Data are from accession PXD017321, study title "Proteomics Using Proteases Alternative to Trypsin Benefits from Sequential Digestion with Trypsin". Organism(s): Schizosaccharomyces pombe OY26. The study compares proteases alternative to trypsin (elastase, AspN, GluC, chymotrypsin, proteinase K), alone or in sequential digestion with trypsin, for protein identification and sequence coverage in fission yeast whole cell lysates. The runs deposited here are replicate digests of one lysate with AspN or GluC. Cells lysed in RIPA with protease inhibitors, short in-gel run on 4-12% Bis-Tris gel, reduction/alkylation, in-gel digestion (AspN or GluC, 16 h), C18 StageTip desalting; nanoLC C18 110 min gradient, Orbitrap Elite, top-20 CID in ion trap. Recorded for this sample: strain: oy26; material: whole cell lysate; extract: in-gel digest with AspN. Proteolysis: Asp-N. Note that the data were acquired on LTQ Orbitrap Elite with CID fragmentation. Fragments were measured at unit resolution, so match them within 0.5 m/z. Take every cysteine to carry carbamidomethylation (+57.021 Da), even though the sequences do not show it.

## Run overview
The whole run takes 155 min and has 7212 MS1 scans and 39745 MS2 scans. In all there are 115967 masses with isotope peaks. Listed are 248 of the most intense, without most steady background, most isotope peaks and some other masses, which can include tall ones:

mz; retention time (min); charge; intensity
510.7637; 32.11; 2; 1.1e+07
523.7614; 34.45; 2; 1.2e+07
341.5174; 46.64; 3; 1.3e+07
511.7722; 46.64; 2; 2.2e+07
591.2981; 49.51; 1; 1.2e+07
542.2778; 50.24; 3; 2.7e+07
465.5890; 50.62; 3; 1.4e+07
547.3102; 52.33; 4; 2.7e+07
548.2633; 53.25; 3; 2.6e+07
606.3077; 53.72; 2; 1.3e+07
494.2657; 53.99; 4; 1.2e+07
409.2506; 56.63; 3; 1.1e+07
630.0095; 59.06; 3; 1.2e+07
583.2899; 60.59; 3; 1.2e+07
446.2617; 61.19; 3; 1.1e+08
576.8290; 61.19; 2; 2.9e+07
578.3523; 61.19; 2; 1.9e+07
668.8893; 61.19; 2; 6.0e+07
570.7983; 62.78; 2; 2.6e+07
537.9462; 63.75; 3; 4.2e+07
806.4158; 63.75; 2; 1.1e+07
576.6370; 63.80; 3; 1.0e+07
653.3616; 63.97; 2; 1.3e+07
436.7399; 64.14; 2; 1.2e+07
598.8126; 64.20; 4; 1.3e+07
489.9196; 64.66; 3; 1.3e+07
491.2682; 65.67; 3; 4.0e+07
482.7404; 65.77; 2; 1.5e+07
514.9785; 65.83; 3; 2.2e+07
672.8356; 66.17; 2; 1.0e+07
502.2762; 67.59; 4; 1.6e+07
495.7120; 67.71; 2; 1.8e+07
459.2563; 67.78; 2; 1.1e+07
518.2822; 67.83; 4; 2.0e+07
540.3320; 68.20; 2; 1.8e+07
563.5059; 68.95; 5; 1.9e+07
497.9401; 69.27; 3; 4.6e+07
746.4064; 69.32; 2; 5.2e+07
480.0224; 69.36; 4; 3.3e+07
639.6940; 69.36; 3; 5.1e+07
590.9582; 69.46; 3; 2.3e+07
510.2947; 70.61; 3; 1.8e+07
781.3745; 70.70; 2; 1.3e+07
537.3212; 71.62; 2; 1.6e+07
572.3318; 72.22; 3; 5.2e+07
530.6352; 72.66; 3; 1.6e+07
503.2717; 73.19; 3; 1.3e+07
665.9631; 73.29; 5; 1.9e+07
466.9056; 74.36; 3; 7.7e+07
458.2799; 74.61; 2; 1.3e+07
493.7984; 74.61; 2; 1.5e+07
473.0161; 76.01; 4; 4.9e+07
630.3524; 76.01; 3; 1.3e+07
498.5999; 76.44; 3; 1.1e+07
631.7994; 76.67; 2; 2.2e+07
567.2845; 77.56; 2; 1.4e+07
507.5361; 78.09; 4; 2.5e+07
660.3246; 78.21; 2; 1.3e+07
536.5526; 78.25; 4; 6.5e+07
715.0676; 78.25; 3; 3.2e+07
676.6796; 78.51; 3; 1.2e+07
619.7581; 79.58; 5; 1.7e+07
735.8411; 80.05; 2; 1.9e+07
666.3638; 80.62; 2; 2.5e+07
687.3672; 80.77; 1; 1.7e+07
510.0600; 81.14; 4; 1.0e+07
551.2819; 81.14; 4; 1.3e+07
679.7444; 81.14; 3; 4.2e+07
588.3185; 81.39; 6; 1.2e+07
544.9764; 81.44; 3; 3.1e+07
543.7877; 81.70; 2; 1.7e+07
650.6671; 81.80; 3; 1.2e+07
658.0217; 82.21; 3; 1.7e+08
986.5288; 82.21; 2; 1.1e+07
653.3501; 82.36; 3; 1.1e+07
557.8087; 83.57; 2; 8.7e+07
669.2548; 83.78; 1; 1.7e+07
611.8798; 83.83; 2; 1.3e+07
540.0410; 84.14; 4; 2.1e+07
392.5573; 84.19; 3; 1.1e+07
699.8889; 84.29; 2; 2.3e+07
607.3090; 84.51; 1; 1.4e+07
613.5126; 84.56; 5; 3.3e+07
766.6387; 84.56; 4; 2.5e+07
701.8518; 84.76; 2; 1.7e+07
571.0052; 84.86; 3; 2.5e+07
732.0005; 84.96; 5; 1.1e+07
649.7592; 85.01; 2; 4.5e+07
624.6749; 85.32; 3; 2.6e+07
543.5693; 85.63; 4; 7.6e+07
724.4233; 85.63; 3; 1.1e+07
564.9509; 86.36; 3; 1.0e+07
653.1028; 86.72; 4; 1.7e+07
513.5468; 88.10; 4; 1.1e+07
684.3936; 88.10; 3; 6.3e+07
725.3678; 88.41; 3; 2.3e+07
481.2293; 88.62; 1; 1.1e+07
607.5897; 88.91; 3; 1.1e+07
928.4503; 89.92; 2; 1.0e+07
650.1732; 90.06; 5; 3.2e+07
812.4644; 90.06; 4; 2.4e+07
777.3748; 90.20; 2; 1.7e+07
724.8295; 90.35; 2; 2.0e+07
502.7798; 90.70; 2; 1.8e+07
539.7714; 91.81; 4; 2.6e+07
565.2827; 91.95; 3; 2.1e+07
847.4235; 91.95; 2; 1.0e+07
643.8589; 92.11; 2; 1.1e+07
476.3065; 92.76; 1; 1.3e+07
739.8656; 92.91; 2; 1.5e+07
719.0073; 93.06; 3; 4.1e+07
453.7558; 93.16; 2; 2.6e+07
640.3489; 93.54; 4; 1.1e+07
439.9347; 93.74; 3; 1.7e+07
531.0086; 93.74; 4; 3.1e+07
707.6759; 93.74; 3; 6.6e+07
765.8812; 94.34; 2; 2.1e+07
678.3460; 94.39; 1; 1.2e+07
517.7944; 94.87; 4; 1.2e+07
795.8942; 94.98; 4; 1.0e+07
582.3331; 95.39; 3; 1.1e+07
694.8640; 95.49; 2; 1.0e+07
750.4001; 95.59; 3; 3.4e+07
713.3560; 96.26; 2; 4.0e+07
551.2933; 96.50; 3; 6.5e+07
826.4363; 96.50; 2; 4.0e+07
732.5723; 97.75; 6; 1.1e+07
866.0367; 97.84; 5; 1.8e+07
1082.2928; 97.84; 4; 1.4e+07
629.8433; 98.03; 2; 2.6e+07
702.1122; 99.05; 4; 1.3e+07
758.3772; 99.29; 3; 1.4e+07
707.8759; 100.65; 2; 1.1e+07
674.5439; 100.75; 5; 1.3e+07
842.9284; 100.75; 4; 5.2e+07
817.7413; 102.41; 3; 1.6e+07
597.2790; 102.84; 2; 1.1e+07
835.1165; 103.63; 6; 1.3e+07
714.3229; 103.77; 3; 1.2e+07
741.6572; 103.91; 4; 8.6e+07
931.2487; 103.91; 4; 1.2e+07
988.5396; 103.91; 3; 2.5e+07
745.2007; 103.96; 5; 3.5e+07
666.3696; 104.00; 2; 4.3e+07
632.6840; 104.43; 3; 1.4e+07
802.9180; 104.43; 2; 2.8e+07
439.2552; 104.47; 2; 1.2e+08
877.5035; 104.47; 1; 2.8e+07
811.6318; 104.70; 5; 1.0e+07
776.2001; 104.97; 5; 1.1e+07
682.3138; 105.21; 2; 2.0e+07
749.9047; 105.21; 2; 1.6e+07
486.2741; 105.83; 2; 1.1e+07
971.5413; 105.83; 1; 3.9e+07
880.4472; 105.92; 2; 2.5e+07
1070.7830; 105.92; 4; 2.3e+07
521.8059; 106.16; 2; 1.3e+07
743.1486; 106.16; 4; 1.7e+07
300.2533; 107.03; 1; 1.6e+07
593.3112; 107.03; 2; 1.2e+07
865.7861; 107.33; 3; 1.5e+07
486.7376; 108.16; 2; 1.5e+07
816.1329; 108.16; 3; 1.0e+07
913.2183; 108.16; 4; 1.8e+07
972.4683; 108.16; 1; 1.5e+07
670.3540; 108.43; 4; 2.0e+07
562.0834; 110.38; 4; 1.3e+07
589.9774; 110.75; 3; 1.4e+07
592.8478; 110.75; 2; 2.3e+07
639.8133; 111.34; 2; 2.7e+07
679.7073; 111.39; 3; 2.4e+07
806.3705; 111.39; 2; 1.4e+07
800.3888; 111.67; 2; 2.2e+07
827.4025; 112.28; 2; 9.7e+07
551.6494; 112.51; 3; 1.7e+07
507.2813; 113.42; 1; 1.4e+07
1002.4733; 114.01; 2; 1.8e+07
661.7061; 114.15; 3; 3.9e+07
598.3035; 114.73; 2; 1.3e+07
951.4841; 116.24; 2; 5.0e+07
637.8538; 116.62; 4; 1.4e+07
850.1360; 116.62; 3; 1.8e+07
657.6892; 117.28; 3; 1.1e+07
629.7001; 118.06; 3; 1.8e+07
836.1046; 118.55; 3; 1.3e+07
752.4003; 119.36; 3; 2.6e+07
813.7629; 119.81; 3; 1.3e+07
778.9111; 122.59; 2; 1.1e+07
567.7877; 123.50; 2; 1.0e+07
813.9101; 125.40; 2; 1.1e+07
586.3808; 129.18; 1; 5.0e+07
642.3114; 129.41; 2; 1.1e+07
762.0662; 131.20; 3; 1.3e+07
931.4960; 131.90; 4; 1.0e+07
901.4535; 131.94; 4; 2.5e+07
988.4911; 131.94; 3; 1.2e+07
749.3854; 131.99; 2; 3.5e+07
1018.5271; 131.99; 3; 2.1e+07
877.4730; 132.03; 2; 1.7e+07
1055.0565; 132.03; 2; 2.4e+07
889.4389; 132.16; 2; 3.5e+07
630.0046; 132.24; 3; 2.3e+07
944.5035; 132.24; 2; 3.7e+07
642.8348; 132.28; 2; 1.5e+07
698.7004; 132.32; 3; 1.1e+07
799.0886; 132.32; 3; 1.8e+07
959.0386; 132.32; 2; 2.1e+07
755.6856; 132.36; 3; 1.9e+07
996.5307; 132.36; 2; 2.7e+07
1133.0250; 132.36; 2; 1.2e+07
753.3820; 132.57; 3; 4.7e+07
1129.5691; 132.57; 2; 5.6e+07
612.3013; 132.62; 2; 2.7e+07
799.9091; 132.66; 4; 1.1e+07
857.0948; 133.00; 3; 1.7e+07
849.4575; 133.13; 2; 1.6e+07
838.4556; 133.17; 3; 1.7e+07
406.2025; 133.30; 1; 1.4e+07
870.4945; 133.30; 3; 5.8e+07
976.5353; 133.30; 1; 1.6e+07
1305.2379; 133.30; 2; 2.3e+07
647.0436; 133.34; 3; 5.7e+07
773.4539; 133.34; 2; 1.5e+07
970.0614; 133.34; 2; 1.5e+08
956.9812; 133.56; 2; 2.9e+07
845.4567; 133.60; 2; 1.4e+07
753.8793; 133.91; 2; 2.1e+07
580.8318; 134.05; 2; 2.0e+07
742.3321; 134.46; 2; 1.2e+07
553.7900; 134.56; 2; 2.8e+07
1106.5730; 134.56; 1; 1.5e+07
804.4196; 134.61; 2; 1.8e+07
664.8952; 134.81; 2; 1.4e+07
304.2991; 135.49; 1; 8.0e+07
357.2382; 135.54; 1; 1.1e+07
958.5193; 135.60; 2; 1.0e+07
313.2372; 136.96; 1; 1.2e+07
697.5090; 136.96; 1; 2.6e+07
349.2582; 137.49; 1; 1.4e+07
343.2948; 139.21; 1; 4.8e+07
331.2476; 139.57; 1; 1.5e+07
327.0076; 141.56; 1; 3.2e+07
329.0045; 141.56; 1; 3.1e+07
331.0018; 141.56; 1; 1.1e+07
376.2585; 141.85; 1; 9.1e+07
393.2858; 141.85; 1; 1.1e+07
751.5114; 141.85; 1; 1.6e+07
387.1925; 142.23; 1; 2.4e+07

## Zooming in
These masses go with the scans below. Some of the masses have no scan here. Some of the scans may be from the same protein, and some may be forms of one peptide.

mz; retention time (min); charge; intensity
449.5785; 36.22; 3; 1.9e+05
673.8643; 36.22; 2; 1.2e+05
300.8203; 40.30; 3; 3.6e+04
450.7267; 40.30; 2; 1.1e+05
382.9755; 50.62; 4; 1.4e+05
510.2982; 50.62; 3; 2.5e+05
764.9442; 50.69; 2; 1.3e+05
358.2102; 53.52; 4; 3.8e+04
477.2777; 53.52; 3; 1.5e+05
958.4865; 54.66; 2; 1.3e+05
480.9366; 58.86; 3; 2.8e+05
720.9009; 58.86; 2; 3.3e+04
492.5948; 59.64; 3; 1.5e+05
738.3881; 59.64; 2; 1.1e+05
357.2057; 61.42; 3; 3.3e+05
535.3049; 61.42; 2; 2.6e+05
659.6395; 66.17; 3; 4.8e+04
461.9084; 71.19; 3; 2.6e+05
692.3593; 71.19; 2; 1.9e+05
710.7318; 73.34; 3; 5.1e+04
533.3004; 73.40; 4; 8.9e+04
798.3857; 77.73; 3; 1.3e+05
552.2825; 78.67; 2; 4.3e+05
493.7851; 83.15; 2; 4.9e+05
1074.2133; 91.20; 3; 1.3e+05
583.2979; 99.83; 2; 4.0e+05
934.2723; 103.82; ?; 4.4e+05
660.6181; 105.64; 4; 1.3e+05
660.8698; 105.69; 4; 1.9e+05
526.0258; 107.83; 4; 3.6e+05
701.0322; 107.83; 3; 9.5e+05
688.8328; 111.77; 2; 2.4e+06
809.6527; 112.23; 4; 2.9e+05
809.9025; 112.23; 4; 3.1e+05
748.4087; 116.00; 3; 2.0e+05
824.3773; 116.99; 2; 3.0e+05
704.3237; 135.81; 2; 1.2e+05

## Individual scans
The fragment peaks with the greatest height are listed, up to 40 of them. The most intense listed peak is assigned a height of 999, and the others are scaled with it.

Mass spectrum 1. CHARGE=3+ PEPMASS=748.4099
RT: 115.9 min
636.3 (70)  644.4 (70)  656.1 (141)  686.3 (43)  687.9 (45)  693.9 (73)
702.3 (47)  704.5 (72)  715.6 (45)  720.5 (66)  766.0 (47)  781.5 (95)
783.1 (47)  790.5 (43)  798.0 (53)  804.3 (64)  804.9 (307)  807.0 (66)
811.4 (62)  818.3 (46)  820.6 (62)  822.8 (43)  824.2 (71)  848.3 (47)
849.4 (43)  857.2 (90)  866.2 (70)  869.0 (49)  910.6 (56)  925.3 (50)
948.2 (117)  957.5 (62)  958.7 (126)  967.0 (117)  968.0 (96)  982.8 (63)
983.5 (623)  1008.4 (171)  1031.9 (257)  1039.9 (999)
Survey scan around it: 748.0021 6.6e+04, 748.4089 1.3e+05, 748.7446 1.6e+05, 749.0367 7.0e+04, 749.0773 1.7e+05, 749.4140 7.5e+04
What it could be:
#1 DIVFVETVKRVPPYSYALF (confidence 99%)
Fragment annotation:
b17+++ 656.1
y12++ 720.5
b7 804.3
b15-H2O++ 857.2
y8 957.5
y16++ 958.7
b17++ 983.5
y17++ 1008.4
b18++ 1039.9

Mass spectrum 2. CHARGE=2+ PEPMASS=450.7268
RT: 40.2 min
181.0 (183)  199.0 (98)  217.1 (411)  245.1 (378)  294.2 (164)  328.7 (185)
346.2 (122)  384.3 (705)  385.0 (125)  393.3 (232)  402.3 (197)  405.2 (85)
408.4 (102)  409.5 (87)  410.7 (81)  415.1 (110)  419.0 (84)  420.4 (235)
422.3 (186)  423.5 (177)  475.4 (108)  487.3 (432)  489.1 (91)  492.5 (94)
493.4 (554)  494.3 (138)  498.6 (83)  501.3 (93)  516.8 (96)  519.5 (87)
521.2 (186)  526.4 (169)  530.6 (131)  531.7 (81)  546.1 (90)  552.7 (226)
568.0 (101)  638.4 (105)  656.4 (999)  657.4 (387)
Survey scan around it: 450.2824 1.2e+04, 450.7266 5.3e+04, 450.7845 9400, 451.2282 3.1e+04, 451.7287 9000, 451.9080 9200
What it could be:
#1 DEYAKFK (confidence 99%)
Fragment annotation:
a2 217.1
b2 245.1
y2 294.2
y5++ 328.7
y6++ 393.3
y3 422.3
y4 493.4
y4 M+1 494.3
y5 656.4
y5 M+1 657.4

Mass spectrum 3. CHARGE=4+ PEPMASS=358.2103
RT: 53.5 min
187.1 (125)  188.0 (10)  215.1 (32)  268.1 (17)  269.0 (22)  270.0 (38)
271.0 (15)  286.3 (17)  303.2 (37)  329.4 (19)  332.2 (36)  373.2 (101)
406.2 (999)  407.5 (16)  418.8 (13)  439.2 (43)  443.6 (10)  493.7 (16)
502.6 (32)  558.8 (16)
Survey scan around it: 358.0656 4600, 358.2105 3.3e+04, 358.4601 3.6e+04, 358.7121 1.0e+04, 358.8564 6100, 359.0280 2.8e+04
What it could be:
#1 DVVLEKKMALQR (confidence 99%)
Fragment annotation:
a2 187.1
b2 215.1
y2 303.2
y9+++ 373.2
y10+++ 406.2
y11+++ 439.2
y8++ 502.6

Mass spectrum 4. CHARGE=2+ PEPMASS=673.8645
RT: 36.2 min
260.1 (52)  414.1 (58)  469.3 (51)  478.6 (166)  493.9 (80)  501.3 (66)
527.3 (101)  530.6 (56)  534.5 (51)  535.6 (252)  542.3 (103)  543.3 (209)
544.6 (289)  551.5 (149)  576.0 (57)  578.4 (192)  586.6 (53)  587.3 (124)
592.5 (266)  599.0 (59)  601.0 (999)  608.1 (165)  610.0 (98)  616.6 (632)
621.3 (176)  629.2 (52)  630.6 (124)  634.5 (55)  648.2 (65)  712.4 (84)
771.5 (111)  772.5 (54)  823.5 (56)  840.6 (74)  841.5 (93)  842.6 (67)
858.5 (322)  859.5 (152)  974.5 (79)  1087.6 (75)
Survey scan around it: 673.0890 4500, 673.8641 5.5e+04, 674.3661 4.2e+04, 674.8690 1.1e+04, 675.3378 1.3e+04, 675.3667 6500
What it could be:
#1 DMNKSNRKLLQ (confidence 99%)
Fragment annotation:
y2 260.1
y8++ 493.9
y4 501.3
b9++ 544.6
b10++ 601.0
y10++ 616.6
y6 771.5
y6 M+1 772.5
y7-H2O 840.6
y7-NH3 841.5
y7 858.5
y7 M+1 859.5
b8 974.5
b9 1087.6

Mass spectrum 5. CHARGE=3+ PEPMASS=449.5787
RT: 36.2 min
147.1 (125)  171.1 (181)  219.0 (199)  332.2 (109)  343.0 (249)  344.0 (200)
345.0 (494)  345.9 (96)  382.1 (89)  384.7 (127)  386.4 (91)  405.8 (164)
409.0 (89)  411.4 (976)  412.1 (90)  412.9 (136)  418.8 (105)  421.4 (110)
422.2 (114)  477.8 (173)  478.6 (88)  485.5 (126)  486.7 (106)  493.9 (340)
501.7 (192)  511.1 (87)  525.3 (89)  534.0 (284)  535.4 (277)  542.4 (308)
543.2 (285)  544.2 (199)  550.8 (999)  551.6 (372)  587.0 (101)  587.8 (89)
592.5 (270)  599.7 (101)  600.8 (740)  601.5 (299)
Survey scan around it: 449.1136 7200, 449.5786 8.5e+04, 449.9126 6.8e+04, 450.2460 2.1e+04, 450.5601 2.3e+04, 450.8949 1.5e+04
What it could be:
#1 DMNKSNRKLLQ (confidence 99%)
Fragment annotation:
y1 147.1
a2 219.0
b3-H2O 343.0
y6++ 386.4
y10+++ 411.4
y8++ 493.9
y9++ 550.8
b10++ 600.8

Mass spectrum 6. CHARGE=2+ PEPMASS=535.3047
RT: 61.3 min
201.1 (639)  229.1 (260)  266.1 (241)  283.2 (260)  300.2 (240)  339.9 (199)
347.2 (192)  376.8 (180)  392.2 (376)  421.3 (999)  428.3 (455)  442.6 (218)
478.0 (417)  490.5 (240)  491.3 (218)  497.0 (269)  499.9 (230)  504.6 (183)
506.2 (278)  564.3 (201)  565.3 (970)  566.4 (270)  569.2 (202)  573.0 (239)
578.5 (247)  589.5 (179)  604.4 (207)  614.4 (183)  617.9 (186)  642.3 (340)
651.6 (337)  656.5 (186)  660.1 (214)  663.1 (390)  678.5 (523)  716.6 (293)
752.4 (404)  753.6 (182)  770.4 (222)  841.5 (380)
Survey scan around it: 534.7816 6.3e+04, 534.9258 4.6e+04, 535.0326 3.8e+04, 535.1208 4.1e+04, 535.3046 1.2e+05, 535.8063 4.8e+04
What it could be:
#1 DIYLHKPLA (confidence 99%)
Fragment annotation:
a2 201.1
b2 229.1
y5++ or y3-NH3 283.2
y3 300.2
y6++ 339.9
b3 392.2
y7++ 421.3
y4 428.3
y8++ 478.0
y5 565.3
y5 M+1 566.4
b5 642.3
y6 678.5
b6-H2O 752.4
b6-H2O M+1 753.6
b6 770.4
y7 841.5

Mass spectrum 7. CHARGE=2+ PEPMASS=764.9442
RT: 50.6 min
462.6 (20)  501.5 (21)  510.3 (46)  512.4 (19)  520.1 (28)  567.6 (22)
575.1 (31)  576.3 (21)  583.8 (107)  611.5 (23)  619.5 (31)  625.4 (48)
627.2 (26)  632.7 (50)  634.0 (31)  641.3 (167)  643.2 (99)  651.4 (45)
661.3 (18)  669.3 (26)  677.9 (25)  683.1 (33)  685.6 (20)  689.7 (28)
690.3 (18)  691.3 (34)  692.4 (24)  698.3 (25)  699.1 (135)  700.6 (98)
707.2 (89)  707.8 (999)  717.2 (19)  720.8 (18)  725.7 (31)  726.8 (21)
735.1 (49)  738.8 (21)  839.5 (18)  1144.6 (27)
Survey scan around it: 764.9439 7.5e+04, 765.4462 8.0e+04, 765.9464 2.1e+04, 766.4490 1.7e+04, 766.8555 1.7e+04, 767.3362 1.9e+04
What it could be:
#1 DLRKRLQKLETE (confidence 99%)
Fragment annotation:
y5 619.5
a5 or b10++ 641.3
b5-H2O 651.4
b5 669.3
y11++ 707.8
y9 1144.6

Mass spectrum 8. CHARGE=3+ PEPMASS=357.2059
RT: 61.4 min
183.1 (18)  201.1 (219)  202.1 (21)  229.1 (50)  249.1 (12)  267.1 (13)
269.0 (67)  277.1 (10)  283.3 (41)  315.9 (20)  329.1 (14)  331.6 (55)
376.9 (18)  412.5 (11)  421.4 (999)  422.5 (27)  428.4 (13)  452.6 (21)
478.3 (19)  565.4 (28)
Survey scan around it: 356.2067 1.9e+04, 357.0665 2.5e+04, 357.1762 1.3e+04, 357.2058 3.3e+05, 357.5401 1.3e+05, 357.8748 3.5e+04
The same neutral mass as scan 6, in a different charge state and at about the same time. The peaks in common include that scan's b2, y5 and y7++.
What it could be:
#1 DIYLHKPLA (confidence 98%)
Fragment annotation:
a2 201.1
b2 229.1
y5++ 283.3
y7++ 421.4
y5 565.4

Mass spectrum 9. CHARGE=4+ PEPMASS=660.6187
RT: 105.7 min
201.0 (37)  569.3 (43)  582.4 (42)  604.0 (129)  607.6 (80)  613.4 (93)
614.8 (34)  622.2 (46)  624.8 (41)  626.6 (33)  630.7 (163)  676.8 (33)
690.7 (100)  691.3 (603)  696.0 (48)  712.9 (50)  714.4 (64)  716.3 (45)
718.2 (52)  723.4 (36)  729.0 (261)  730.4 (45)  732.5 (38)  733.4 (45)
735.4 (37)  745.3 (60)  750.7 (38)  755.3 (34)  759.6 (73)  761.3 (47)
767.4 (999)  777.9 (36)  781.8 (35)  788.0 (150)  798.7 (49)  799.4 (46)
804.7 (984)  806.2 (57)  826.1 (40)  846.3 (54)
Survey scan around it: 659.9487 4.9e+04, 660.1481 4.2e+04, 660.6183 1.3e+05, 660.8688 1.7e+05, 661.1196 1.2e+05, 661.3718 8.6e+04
What it could be:
#1 DIINISFGEDAGIPNKGRVIELLR (confidence 40%)
#2 LDRKIELADGKGKLFEVNKGFVY (confidence 20%)
Different peptides fit this precursor.
Fragment annotation (first sequence):
b5 569.3
y17+++ 613.4
y19+++ 691.3
y20+++ 729.0
y22+++ 804.7
y15++ 826.1

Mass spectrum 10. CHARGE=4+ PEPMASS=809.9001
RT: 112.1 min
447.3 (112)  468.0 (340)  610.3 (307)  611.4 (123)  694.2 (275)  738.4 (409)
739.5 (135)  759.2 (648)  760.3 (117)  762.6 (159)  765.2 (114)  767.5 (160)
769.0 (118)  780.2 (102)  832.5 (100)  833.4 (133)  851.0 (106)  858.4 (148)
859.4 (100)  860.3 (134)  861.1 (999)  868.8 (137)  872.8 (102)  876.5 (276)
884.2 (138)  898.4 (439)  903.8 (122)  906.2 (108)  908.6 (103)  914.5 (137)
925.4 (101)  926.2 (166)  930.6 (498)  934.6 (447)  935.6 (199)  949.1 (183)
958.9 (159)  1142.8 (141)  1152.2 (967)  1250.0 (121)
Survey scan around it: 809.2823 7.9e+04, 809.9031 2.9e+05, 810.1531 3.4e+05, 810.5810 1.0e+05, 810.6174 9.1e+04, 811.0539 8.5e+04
What it could be:
#1 DKYHITGFPTLIWFPPDGSEPVQYSNAR as its M+1 isotope (confidence 60%)
Fragment annotation:
y4 447.3
y8++ 468.0
y5 610.3
y5 M+1 611.4
b12++ 694.2
y6 738.4
y6 M+1 739.5
y14++ 759.2
y15++ 832.5
y16++ 925.4
b24+++ 930.6
y8 934.6
y8 M+1 935.6
b22++ 1250.0

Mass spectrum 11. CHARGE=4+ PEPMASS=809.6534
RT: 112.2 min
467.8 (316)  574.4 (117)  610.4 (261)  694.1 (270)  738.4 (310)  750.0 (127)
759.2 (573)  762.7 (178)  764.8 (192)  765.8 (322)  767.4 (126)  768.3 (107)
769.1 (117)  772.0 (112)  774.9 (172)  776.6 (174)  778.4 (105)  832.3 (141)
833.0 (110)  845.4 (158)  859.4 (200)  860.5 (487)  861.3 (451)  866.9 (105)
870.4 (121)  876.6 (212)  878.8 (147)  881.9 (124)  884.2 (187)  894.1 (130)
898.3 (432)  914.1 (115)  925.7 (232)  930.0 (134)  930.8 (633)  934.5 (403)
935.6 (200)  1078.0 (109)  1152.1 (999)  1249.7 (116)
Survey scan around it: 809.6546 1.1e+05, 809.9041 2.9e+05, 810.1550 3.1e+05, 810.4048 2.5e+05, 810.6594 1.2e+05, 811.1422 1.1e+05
What it could be:
#1 DKYHITGFPTLIWFPPDGSEPVQYSNAR (confidence 90%)
Fragment annotation:
y8++ 467.8
y5 610.4
b12++ 694.1
y6 738.4
y14-H2O++ 750.0
y14++ 759.2
y15++ 832.3
b14++ 860.5
y16++ 925.7
b24+++ 930.8
y8 934.5
y8 M+1 935.6
b22++ 1249.7

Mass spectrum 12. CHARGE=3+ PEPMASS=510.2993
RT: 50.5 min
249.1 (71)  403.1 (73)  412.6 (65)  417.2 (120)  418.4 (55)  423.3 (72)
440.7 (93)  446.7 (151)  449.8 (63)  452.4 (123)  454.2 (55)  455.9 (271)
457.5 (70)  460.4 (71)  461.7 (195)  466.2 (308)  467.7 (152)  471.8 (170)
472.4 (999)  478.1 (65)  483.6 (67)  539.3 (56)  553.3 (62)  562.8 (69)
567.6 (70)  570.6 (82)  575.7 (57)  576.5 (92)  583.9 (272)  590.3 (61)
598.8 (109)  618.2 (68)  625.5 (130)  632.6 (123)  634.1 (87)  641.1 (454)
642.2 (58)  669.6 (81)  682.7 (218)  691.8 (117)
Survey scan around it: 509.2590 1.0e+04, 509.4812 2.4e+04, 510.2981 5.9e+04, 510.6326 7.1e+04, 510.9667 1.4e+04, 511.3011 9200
What it could be:
#1 DLRKRLQKLETE (confidence 90%)
Fragment annotation:
y2 249.1
b7++ 455.9
y11+++ 472.4
b9++ 576.5
b10++ 641.1
b5 669.6
b11++ 691.8

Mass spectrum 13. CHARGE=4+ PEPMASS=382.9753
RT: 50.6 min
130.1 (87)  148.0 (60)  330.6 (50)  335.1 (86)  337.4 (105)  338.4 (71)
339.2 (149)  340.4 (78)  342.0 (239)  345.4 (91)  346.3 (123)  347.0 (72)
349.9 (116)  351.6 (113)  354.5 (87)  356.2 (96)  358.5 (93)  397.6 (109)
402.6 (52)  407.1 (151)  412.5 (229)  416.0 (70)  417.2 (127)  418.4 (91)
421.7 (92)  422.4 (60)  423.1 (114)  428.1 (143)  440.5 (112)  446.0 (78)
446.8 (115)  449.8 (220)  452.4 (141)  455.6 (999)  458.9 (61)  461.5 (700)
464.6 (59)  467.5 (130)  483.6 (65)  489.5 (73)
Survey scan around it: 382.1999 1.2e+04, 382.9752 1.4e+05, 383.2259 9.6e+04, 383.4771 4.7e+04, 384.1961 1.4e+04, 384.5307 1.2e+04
What it could be:
#1 DLRKRLQKLETE (confidence 90%)
Fragment annotation:
y1-H2O 130.1
y1 148.0
b7++ 455.6
b11+++ 461.5

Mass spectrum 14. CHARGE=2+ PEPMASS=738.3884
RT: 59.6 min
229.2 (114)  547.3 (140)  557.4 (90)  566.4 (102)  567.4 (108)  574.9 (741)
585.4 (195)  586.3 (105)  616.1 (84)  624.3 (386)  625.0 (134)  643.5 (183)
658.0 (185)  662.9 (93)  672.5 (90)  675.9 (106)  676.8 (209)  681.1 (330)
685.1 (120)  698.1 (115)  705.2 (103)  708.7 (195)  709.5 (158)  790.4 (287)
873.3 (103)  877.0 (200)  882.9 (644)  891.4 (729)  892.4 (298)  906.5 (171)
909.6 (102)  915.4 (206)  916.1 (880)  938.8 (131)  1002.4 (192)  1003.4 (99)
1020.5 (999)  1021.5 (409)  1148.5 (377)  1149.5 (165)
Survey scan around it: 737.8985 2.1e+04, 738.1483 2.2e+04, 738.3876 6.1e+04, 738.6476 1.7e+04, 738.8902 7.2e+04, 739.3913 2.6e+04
What it could be:
#1 DIVKETNERLSTA (confidence 99%)
Fragment annotation:
b2 229.2
y5 547.3
b5-H2O 567.4
y10++ 574.9
b5 585.4
y11++ 624.3
b11++ 643.5
y12++ 681.1
y7 790.4
y8 891.4
y8 M+1 892.4
y9 1020.5
y9 M+1 1021.5
y10 1148.5
y10 M+1 1149.5

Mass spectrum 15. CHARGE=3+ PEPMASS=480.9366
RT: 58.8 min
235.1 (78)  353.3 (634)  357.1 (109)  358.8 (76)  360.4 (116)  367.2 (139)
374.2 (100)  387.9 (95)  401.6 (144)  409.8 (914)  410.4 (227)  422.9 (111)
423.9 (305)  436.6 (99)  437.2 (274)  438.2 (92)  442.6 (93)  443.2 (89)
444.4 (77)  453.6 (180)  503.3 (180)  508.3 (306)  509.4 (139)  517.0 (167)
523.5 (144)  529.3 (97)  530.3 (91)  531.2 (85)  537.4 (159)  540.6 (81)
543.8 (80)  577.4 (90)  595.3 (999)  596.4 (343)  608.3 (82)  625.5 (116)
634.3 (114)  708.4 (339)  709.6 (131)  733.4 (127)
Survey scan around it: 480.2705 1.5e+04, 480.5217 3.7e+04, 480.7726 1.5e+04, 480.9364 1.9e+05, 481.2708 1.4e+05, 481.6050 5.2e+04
What it could be:
#1 DRKAYVLSAYVR (confidence 90%)
Fragment annotation:
b6++ 367.2
b7++ 423.9
y3 437.2
y3 M+1 438.2
b9++ 503.3
y4 508.3
y4 M+1 509.4
y5-H2O 577.4
y5 595.3
y5 M+1 596.4
b5 634.3
y6 708.4
y6 M+1 709.6
b6 733.4

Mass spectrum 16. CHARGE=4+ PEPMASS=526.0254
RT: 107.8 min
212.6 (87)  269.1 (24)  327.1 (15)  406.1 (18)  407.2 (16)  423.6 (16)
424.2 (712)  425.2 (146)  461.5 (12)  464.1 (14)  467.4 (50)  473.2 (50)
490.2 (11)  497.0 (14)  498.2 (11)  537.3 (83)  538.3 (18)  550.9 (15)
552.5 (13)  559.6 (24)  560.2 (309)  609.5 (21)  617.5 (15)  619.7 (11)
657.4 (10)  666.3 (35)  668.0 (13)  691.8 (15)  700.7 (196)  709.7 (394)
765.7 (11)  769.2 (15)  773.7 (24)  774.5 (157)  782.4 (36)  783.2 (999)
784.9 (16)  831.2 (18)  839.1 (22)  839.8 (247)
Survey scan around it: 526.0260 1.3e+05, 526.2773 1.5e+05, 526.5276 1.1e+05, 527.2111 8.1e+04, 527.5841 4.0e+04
What it could be:
#1 DDFKTRLNILNSFLPGNH (confidence 90%)
Fragment annotation:
y4++ 212.6
y5++ 269.1
y4 424.2
y4 M+1 425.2
y5 537.3
y5 M+1 538.3
b14+++ 560.2
b12-H2O++ 700.7
b12++ 709.7
b13++ 783.2
b14++ 839.8

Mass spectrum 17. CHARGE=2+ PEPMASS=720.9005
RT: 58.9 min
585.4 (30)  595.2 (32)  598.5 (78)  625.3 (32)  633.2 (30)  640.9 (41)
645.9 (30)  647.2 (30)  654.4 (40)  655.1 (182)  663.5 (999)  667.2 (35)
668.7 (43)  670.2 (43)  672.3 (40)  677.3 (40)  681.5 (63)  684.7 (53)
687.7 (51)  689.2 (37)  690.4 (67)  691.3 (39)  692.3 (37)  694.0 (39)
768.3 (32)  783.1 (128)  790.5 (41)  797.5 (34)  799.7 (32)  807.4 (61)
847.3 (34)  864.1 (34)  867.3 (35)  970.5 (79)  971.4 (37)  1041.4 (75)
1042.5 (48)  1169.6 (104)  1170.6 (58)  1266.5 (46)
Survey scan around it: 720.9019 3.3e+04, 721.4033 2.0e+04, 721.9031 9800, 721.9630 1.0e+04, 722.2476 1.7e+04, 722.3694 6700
What it could be:
#1 DRKAYVLSAYVR (confidence 99%)
Fragment annotation:
y5 595.2
y11++ 663.5
y6-H2O 690.4
y7 807.4
y8 970.5
y8 M+1 971.4
y9 1041.4
y9 M+1 1042.5
y10 1169.6
y10 M+1 1170.6
b11 1266.5

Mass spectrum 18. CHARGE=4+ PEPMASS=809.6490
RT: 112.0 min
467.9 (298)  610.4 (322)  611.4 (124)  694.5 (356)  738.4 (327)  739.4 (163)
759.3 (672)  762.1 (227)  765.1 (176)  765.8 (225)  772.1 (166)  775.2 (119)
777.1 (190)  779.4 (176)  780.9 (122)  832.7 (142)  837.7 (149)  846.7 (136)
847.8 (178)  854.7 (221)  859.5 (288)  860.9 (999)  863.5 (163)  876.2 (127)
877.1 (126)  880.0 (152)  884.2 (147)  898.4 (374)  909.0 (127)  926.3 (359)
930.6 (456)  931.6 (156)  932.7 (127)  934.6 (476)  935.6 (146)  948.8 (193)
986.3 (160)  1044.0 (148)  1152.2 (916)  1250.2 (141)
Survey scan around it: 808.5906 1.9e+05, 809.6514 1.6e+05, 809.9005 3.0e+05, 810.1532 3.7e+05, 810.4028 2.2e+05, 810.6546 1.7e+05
The same precursor as scan 11 and at about the same time. Recurring here: that scan's b14++, b24+++, y5, y6, y8, y8++, y14++ and y15++.
What it could be:
#1 DKYHITGFPTLIWFPPDGSEPVQYSNAR (confidence 90%)
Fragment annotation:
y8++ 467.9
y5 610.4
y5 M+1 611.4
y6 738.4
y6 M+1 739.4
y14++ 759.3
y15++ 832.7
y7 837.7
b14++ 860.9
b15++ 909.0
b24+++ 930.6
y8 934.6
y8 M+1 935.6
b16-H2O++ 948.8
b18++ 1044.0

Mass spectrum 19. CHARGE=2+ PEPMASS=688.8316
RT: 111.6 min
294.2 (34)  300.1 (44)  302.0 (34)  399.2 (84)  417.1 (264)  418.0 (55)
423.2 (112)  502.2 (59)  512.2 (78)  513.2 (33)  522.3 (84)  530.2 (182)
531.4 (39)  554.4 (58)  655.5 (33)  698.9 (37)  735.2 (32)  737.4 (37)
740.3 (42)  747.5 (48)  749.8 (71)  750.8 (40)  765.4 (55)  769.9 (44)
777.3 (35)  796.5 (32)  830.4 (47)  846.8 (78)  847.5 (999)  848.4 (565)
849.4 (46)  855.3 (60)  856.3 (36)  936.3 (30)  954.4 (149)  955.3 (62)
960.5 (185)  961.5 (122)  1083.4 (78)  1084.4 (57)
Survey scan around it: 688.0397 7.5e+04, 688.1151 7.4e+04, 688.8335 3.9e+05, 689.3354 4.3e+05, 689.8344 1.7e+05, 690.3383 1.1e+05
What it could be:
#1 DDGEIPDLVEKF (confidence 99%)
Fragment annotation:
y2 294.2
b4-H2O 399.2
b4 417.1
b4 M+1 418.0
y3 423.2
a5 502.2
b5-H2O 512.2
b5-H2O M+1 513.2
y4 522.3
b5 530.2
y7-NH3 830.4
y7 847.5
y7 M+1 848.4
b8 855.3
b8 M+1 856.3
b9-H2O 936.3
b9 954.4
b9 M+1 955.3
y8 960.5
y8 M+1 961.5
b10 1083.4
b10 M+1 1084.4

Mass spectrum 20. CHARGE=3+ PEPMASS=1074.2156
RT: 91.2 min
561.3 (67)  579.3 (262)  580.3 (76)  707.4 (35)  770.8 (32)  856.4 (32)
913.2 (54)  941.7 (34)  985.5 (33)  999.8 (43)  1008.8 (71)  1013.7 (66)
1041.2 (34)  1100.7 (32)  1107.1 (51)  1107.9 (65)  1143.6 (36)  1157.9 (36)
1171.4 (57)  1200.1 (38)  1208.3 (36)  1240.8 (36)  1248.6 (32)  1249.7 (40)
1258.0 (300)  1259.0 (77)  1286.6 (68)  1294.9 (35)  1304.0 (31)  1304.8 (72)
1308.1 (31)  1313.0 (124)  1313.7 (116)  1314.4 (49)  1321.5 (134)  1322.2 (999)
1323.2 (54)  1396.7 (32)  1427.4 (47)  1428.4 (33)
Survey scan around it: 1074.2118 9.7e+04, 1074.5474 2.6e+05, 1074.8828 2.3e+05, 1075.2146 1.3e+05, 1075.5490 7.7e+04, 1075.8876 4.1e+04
What it could be:
#1 DELAGKRNVVIVSSAGNNGPAYTTVGAPGGTTF (confidence 90%)
Fragment annotation:
y6-H2O 561.3
y6 579.3
y6 M+1 580.3
y8 707.4
b18++ 913.2
b19++ 941.7
b22++ 1107.1
y12 1171.4
b24++ 1208.3
b25++ 1258.0
b12 1294.9
b27-H2O++ 1313.0
b27++ or y14-H2O 1321.5
b30++ 1427.4

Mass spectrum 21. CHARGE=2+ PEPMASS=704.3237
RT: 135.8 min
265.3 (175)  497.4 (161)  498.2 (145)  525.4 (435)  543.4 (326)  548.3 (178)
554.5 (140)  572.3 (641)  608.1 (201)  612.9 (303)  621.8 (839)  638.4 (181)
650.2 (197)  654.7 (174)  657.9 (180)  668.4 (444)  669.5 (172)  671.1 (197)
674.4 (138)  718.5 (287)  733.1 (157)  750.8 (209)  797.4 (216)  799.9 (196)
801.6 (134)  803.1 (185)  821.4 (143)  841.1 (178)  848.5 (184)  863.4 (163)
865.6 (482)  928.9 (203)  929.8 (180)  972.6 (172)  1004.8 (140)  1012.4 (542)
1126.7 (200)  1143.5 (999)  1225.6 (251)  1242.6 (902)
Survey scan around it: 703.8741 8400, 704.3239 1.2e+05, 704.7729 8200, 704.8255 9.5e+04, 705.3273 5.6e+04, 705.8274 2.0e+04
What it could be:
#1 DNGFNGLFFMVF (confidence 99%)
Fragment annotation:
y2 265.3
y4-H2O 525.4
y4 543.4
b5 548.3
b7 718.5
b8-NH3 848.5
b8 865.6
b9 1012.4
b10 1143.5
b11-NH3 1225.6
b11 1242.6

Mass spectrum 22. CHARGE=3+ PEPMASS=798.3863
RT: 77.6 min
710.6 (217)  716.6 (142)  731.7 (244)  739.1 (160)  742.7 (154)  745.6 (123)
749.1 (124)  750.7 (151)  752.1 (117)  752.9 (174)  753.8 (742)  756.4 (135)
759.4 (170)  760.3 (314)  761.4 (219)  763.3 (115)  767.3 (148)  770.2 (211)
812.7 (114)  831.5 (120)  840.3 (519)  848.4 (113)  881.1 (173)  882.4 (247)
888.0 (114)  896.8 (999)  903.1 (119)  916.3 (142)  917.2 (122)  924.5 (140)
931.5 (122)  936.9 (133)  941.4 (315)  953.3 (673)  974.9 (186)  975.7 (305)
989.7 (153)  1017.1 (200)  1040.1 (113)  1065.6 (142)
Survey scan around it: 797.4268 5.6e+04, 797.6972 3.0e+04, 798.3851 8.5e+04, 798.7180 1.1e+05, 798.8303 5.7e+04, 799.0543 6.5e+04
What it could be:
#1 DSLETSHAFSRACSEIIKNEV (confidence 90%)
Fragment annotation:
y20+++ 760.3
b7 770.2
y14++ 812.7
b15++ 840.3
y15++ 881.1
b16++ 896.8
y16++ 924.5
y8 931.5
b17++ 953.3
y17++ 974.9
b18++ 1017.1

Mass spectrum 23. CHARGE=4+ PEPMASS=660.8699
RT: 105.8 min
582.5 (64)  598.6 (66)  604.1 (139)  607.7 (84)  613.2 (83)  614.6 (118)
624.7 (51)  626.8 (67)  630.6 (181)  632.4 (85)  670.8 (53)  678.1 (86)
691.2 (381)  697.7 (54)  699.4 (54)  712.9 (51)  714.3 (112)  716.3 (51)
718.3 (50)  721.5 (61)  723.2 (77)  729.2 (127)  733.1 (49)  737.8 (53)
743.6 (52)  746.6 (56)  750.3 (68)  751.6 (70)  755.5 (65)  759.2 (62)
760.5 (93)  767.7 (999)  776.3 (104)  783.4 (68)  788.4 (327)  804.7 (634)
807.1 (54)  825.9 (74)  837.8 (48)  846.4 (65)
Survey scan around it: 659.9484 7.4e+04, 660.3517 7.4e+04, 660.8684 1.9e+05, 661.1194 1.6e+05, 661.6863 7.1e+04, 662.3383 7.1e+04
What it could be: none found

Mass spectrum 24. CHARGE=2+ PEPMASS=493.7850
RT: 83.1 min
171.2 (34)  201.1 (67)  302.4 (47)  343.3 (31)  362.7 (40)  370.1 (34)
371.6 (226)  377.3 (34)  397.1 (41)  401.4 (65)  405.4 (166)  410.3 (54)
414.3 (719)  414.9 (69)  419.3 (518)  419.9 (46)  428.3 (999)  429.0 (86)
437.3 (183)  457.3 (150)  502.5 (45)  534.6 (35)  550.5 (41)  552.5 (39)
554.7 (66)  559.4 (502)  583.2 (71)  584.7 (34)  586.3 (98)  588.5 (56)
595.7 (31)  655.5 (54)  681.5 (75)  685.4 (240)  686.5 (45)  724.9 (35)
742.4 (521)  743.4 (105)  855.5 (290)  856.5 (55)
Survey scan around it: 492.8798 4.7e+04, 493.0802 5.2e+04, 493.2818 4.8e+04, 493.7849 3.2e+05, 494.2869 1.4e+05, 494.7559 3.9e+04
What it could be:
#1 DGRGVTVGIL (confidence 99%)
Fragment annotation:
y4 401.4
b9++ 428.3
a5 457.3
y5 502.5
b6 586.3
b7 685.4
b7 M+1 686.5
b8 742.4
b8 M+1 743.4
b9 855.5
b9 M+1 856.5

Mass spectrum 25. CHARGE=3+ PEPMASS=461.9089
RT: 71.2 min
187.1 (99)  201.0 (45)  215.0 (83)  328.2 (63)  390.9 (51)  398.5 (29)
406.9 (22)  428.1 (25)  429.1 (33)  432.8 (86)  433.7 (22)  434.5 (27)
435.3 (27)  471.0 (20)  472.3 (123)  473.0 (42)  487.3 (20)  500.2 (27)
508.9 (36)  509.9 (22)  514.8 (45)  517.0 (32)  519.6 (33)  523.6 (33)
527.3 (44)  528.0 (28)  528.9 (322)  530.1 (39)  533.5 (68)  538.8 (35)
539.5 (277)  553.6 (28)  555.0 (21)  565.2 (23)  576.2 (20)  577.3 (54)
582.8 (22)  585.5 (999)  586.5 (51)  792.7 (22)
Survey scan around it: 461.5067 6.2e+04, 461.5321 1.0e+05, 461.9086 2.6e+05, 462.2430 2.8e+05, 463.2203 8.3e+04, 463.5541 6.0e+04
What it could be:
#1 DVLIGKIDADTHS (confidence 90%)
Fragment annotation:
a2 187.1
b2 215.0
b3 328.2
y9++ 472.3
y10++ 528.9
y11++ 585.5

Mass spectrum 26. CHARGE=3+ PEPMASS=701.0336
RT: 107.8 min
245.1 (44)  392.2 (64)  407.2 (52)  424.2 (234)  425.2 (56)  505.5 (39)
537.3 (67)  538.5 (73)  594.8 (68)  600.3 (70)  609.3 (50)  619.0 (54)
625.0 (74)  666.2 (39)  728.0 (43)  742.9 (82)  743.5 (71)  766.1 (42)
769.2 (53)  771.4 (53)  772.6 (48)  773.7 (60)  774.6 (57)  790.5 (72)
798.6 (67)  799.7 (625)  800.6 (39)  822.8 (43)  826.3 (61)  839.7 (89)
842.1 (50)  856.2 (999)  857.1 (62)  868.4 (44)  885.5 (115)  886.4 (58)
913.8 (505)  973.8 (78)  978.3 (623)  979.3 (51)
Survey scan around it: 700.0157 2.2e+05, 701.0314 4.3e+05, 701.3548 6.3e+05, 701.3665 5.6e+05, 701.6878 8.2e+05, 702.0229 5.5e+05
The same neutral mass as scan 16, in a different charge state and at about the same time. The peaks in common include that scan's b14++, y4 and y5.
What it could be:
#1 DDFKTRLNILNSFLPGNH (confidence 90%)
Fragment annotation:
y4-NH3 407.2
y4 424.2
y4 M+1 425.2
y5 537.3
y7 771.4
y14++ 798.6
b14++ 839.7
y8-NH3 868.4
y8 885.5
y8 M+1 886.4

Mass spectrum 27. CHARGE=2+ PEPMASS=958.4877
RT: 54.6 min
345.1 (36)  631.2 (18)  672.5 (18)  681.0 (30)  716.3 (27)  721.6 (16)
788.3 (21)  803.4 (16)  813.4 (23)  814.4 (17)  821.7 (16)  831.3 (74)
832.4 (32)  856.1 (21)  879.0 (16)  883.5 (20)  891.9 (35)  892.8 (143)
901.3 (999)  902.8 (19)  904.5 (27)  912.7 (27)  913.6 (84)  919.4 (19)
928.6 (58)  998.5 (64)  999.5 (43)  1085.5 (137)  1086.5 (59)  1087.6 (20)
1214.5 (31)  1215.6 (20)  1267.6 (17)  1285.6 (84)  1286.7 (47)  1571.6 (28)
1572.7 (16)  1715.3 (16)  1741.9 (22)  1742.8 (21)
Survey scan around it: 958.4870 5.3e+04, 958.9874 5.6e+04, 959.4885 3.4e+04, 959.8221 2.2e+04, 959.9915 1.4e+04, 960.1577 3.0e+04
What it could be: not identified

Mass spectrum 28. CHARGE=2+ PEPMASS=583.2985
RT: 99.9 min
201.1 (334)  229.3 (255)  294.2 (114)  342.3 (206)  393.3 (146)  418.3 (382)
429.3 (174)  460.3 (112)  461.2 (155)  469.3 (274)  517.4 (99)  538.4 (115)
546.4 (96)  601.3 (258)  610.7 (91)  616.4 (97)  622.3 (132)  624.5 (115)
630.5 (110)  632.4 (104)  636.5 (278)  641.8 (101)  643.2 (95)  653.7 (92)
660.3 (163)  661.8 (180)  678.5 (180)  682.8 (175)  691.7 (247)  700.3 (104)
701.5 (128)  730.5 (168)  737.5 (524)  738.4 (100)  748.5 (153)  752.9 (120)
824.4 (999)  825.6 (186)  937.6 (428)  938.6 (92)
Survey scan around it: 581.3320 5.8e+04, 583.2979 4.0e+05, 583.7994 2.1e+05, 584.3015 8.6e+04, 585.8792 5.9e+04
What it could be:
#1 DLLSYGVHVY (confidence 99%)
Fragment annotation:
a2 201.1
b2 229.3
b3 342.3
y3 418.3
b4 429.3
y8++ 469.3
y4 517.4
b7-H2O 730.5
y6 737.5
y6 M+1 738.4
b7 748.5
y7 824.4
y7 M+1 825.6
y8 937.6
y8 M+1 938.6

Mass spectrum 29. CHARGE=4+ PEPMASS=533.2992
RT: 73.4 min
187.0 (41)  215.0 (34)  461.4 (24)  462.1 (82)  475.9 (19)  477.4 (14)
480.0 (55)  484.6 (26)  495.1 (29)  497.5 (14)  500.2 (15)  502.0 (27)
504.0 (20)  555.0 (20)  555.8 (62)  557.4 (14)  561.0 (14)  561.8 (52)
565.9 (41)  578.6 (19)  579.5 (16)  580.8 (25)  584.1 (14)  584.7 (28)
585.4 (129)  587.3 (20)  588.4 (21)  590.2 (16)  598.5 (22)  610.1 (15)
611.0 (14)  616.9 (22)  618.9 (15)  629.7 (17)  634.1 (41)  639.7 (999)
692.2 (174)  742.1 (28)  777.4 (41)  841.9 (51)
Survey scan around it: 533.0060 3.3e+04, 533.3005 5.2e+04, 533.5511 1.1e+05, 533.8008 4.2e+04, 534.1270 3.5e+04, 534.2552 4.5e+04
What it could be:
#1 DVYAEAVPSQKAEIIQKLK (confidence 90%)
Fragment annotation:
a2 187.0
b2 215.0
y12+++ 462.1
y16+++ 585.4
y17+++ 639.7
y12++ 692.2

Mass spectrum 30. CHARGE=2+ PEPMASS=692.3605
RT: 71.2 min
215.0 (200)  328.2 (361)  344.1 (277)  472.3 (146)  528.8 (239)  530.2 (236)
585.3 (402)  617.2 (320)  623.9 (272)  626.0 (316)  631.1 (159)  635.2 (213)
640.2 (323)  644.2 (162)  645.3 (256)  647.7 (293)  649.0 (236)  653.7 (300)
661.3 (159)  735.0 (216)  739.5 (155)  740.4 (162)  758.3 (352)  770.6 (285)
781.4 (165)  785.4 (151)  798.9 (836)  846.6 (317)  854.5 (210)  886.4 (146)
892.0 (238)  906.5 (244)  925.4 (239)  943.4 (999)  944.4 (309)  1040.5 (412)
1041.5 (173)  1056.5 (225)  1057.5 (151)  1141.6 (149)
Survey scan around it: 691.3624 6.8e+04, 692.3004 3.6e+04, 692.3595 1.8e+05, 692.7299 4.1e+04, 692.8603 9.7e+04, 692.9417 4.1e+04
Same neutral mass as scan 25, at another charge and at about the same time. The peaks in common include scan 25's b2, b3, y9++, y10++ and y11++.
What it could be:
#1 DVLIGKIDADTHS (confidence 99%)
Fragment annotation:
b2 215.0
b3 328.2
y3 344.1
y9++ 472.3
y10++ 528.8
y5 530.2
y11++ 585.3
y6 645.3
b7 739.5
y7 758.3
b8 854.5
y8 886.4
b9 or y9-H2O 925.4
y9 943.4
y9 M+1 944.4
b10 1040.5
b10 M+1 1041.5
y10 1056.5
y10 M+1 1057.5
b11 1141.6

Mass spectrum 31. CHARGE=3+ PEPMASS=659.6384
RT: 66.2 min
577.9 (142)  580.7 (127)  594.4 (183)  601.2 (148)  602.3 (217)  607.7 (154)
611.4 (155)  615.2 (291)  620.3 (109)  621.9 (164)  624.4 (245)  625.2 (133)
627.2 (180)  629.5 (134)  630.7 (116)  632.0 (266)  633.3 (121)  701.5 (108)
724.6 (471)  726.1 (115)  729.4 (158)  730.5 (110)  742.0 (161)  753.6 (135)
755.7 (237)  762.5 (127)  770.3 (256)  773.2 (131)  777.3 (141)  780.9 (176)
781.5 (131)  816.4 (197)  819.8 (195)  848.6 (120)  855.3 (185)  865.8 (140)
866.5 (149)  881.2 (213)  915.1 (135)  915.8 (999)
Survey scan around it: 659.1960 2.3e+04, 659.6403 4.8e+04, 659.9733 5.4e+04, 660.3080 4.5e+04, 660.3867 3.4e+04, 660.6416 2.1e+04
What it could be:
#1 DTEALSRYYSCQQKVE (confidence 90%)
Fragment annotation:
y11++ 724.6
y12++ 780.9
y13++ 816.4
y14++ 881.2
b15++ 915.8

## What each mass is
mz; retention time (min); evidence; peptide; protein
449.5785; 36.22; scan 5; DMNKSNRKLLQ; tpp2
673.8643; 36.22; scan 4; DMNKSNRKLLQ; tpp2
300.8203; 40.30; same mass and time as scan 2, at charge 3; DEYAKFK; tpp2
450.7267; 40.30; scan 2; DEYAKFK; tpp2
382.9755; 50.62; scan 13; DLRKRLQKLETE; tpp2
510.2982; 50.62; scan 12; DLRKRLQKLETE; tpp2
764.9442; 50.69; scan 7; DLRKRLQKLETE; tpp2
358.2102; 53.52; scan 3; DVVLEKKMALQR; tpp2
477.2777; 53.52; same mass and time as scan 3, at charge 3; DVVLEKKMALQR; tpp2
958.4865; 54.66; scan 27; unknown; -
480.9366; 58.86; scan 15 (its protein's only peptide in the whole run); DRKAYVLSAYVR; arc1 (rests on one peptide)
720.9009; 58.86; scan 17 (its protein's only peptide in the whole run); DRKAYVLSAYVR; arc1 (rests on one peptide)
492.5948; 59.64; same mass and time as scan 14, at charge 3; DIVKETNERLSTA; tpp2
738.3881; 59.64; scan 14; DIVKETNERLSTA; tpp2
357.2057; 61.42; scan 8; DIYLHKPLA; tpp2
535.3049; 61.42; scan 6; DIYLHKPLA; tpp2
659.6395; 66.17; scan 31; DTEALSRYYSCQQKVE; tpp2
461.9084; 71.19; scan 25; DVLIGKIDADTHS; SPAC17H9.14c
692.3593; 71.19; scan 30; DVLIGKIDADTHS; SPAC17H9.14c
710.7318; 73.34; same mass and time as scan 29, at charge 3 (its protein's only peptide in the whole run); DVYAEAVPSQKAEIIQKLK; ccc2 (rests on one peptide)
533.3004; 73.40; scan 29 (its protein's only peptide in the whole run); DVYAEAVPSQKAEIIQKLK; ccc2 (rests on one peptide)
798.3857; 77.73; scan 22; DSLETSHAFSRACSEIIKNEV; tpp2
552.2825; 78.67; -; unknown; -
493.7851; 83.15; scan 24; DGRGVTVGIL; tpp2
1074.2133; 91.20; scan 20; DELAGKRNVVIVSSAGNNGPAYTTVGAPGGTTF; tpp2
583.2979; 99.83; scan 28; DLLSYGVHVY; tpp2
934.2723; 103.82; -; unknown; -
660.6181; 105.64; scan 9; DIINISFGEDAGIPNKGRVIELLR (only a guess); tpp2, if the peptide is right
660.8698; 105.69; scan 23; unknown; -
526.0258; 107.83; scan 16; DDFKTRLNILNSFLPGNH; SPAC17H9.14c
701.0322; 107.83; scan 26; DDFKTRLNILNSFLPGNH; SPAC17H9.14c
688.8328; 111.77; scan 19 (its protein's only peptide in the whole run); DDGEIPDLVEKF; btf3 (rests on one peptide)
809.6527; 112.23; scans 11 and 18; DKYHITGFPTLIWFPPDGSEPVQYSNAR; SPAC17H9.14c
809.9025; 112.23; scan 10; DKYHITGFPTLIWFPPDGSEPVQYSNAR as its M+1 isotope (uncertain); SPAC17H9.14c, if the peptide is right
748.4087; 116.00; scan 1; DIVFVETVKRVPPYSYALF; tpp2
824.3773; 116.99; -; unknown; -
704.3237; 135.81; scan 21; DNGFNGLFFMVF; tpp2

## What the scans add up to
- Scans 1, 2, 3, 4, 5, 6, 7, 8, 12, 13, 14, 20, 21, 22, 24, 28 and 31: 13 peptides of Tripeptidyl-peptidase 2 homolog (tpp2, Q9UT05). These scans cover residues 35-44, 129-151, 155-161, 223-231, 246-255, 308-328, 353-385, 852-863, 1048-1060, 1068-1083, 1089-1100 and 1200-1218 of its 1218 residues. Scan 9 may belong here too.
- Scans 11, 16, 18, 25, 26 and 30: 3 peptides of Protein disulfide-isomerase C17H9.14c (SPAC17H9.14c, O13811). These scans cover residues 73-85, 89-116 and 342-359 of its 359 residues. Scan 10 may belong here too.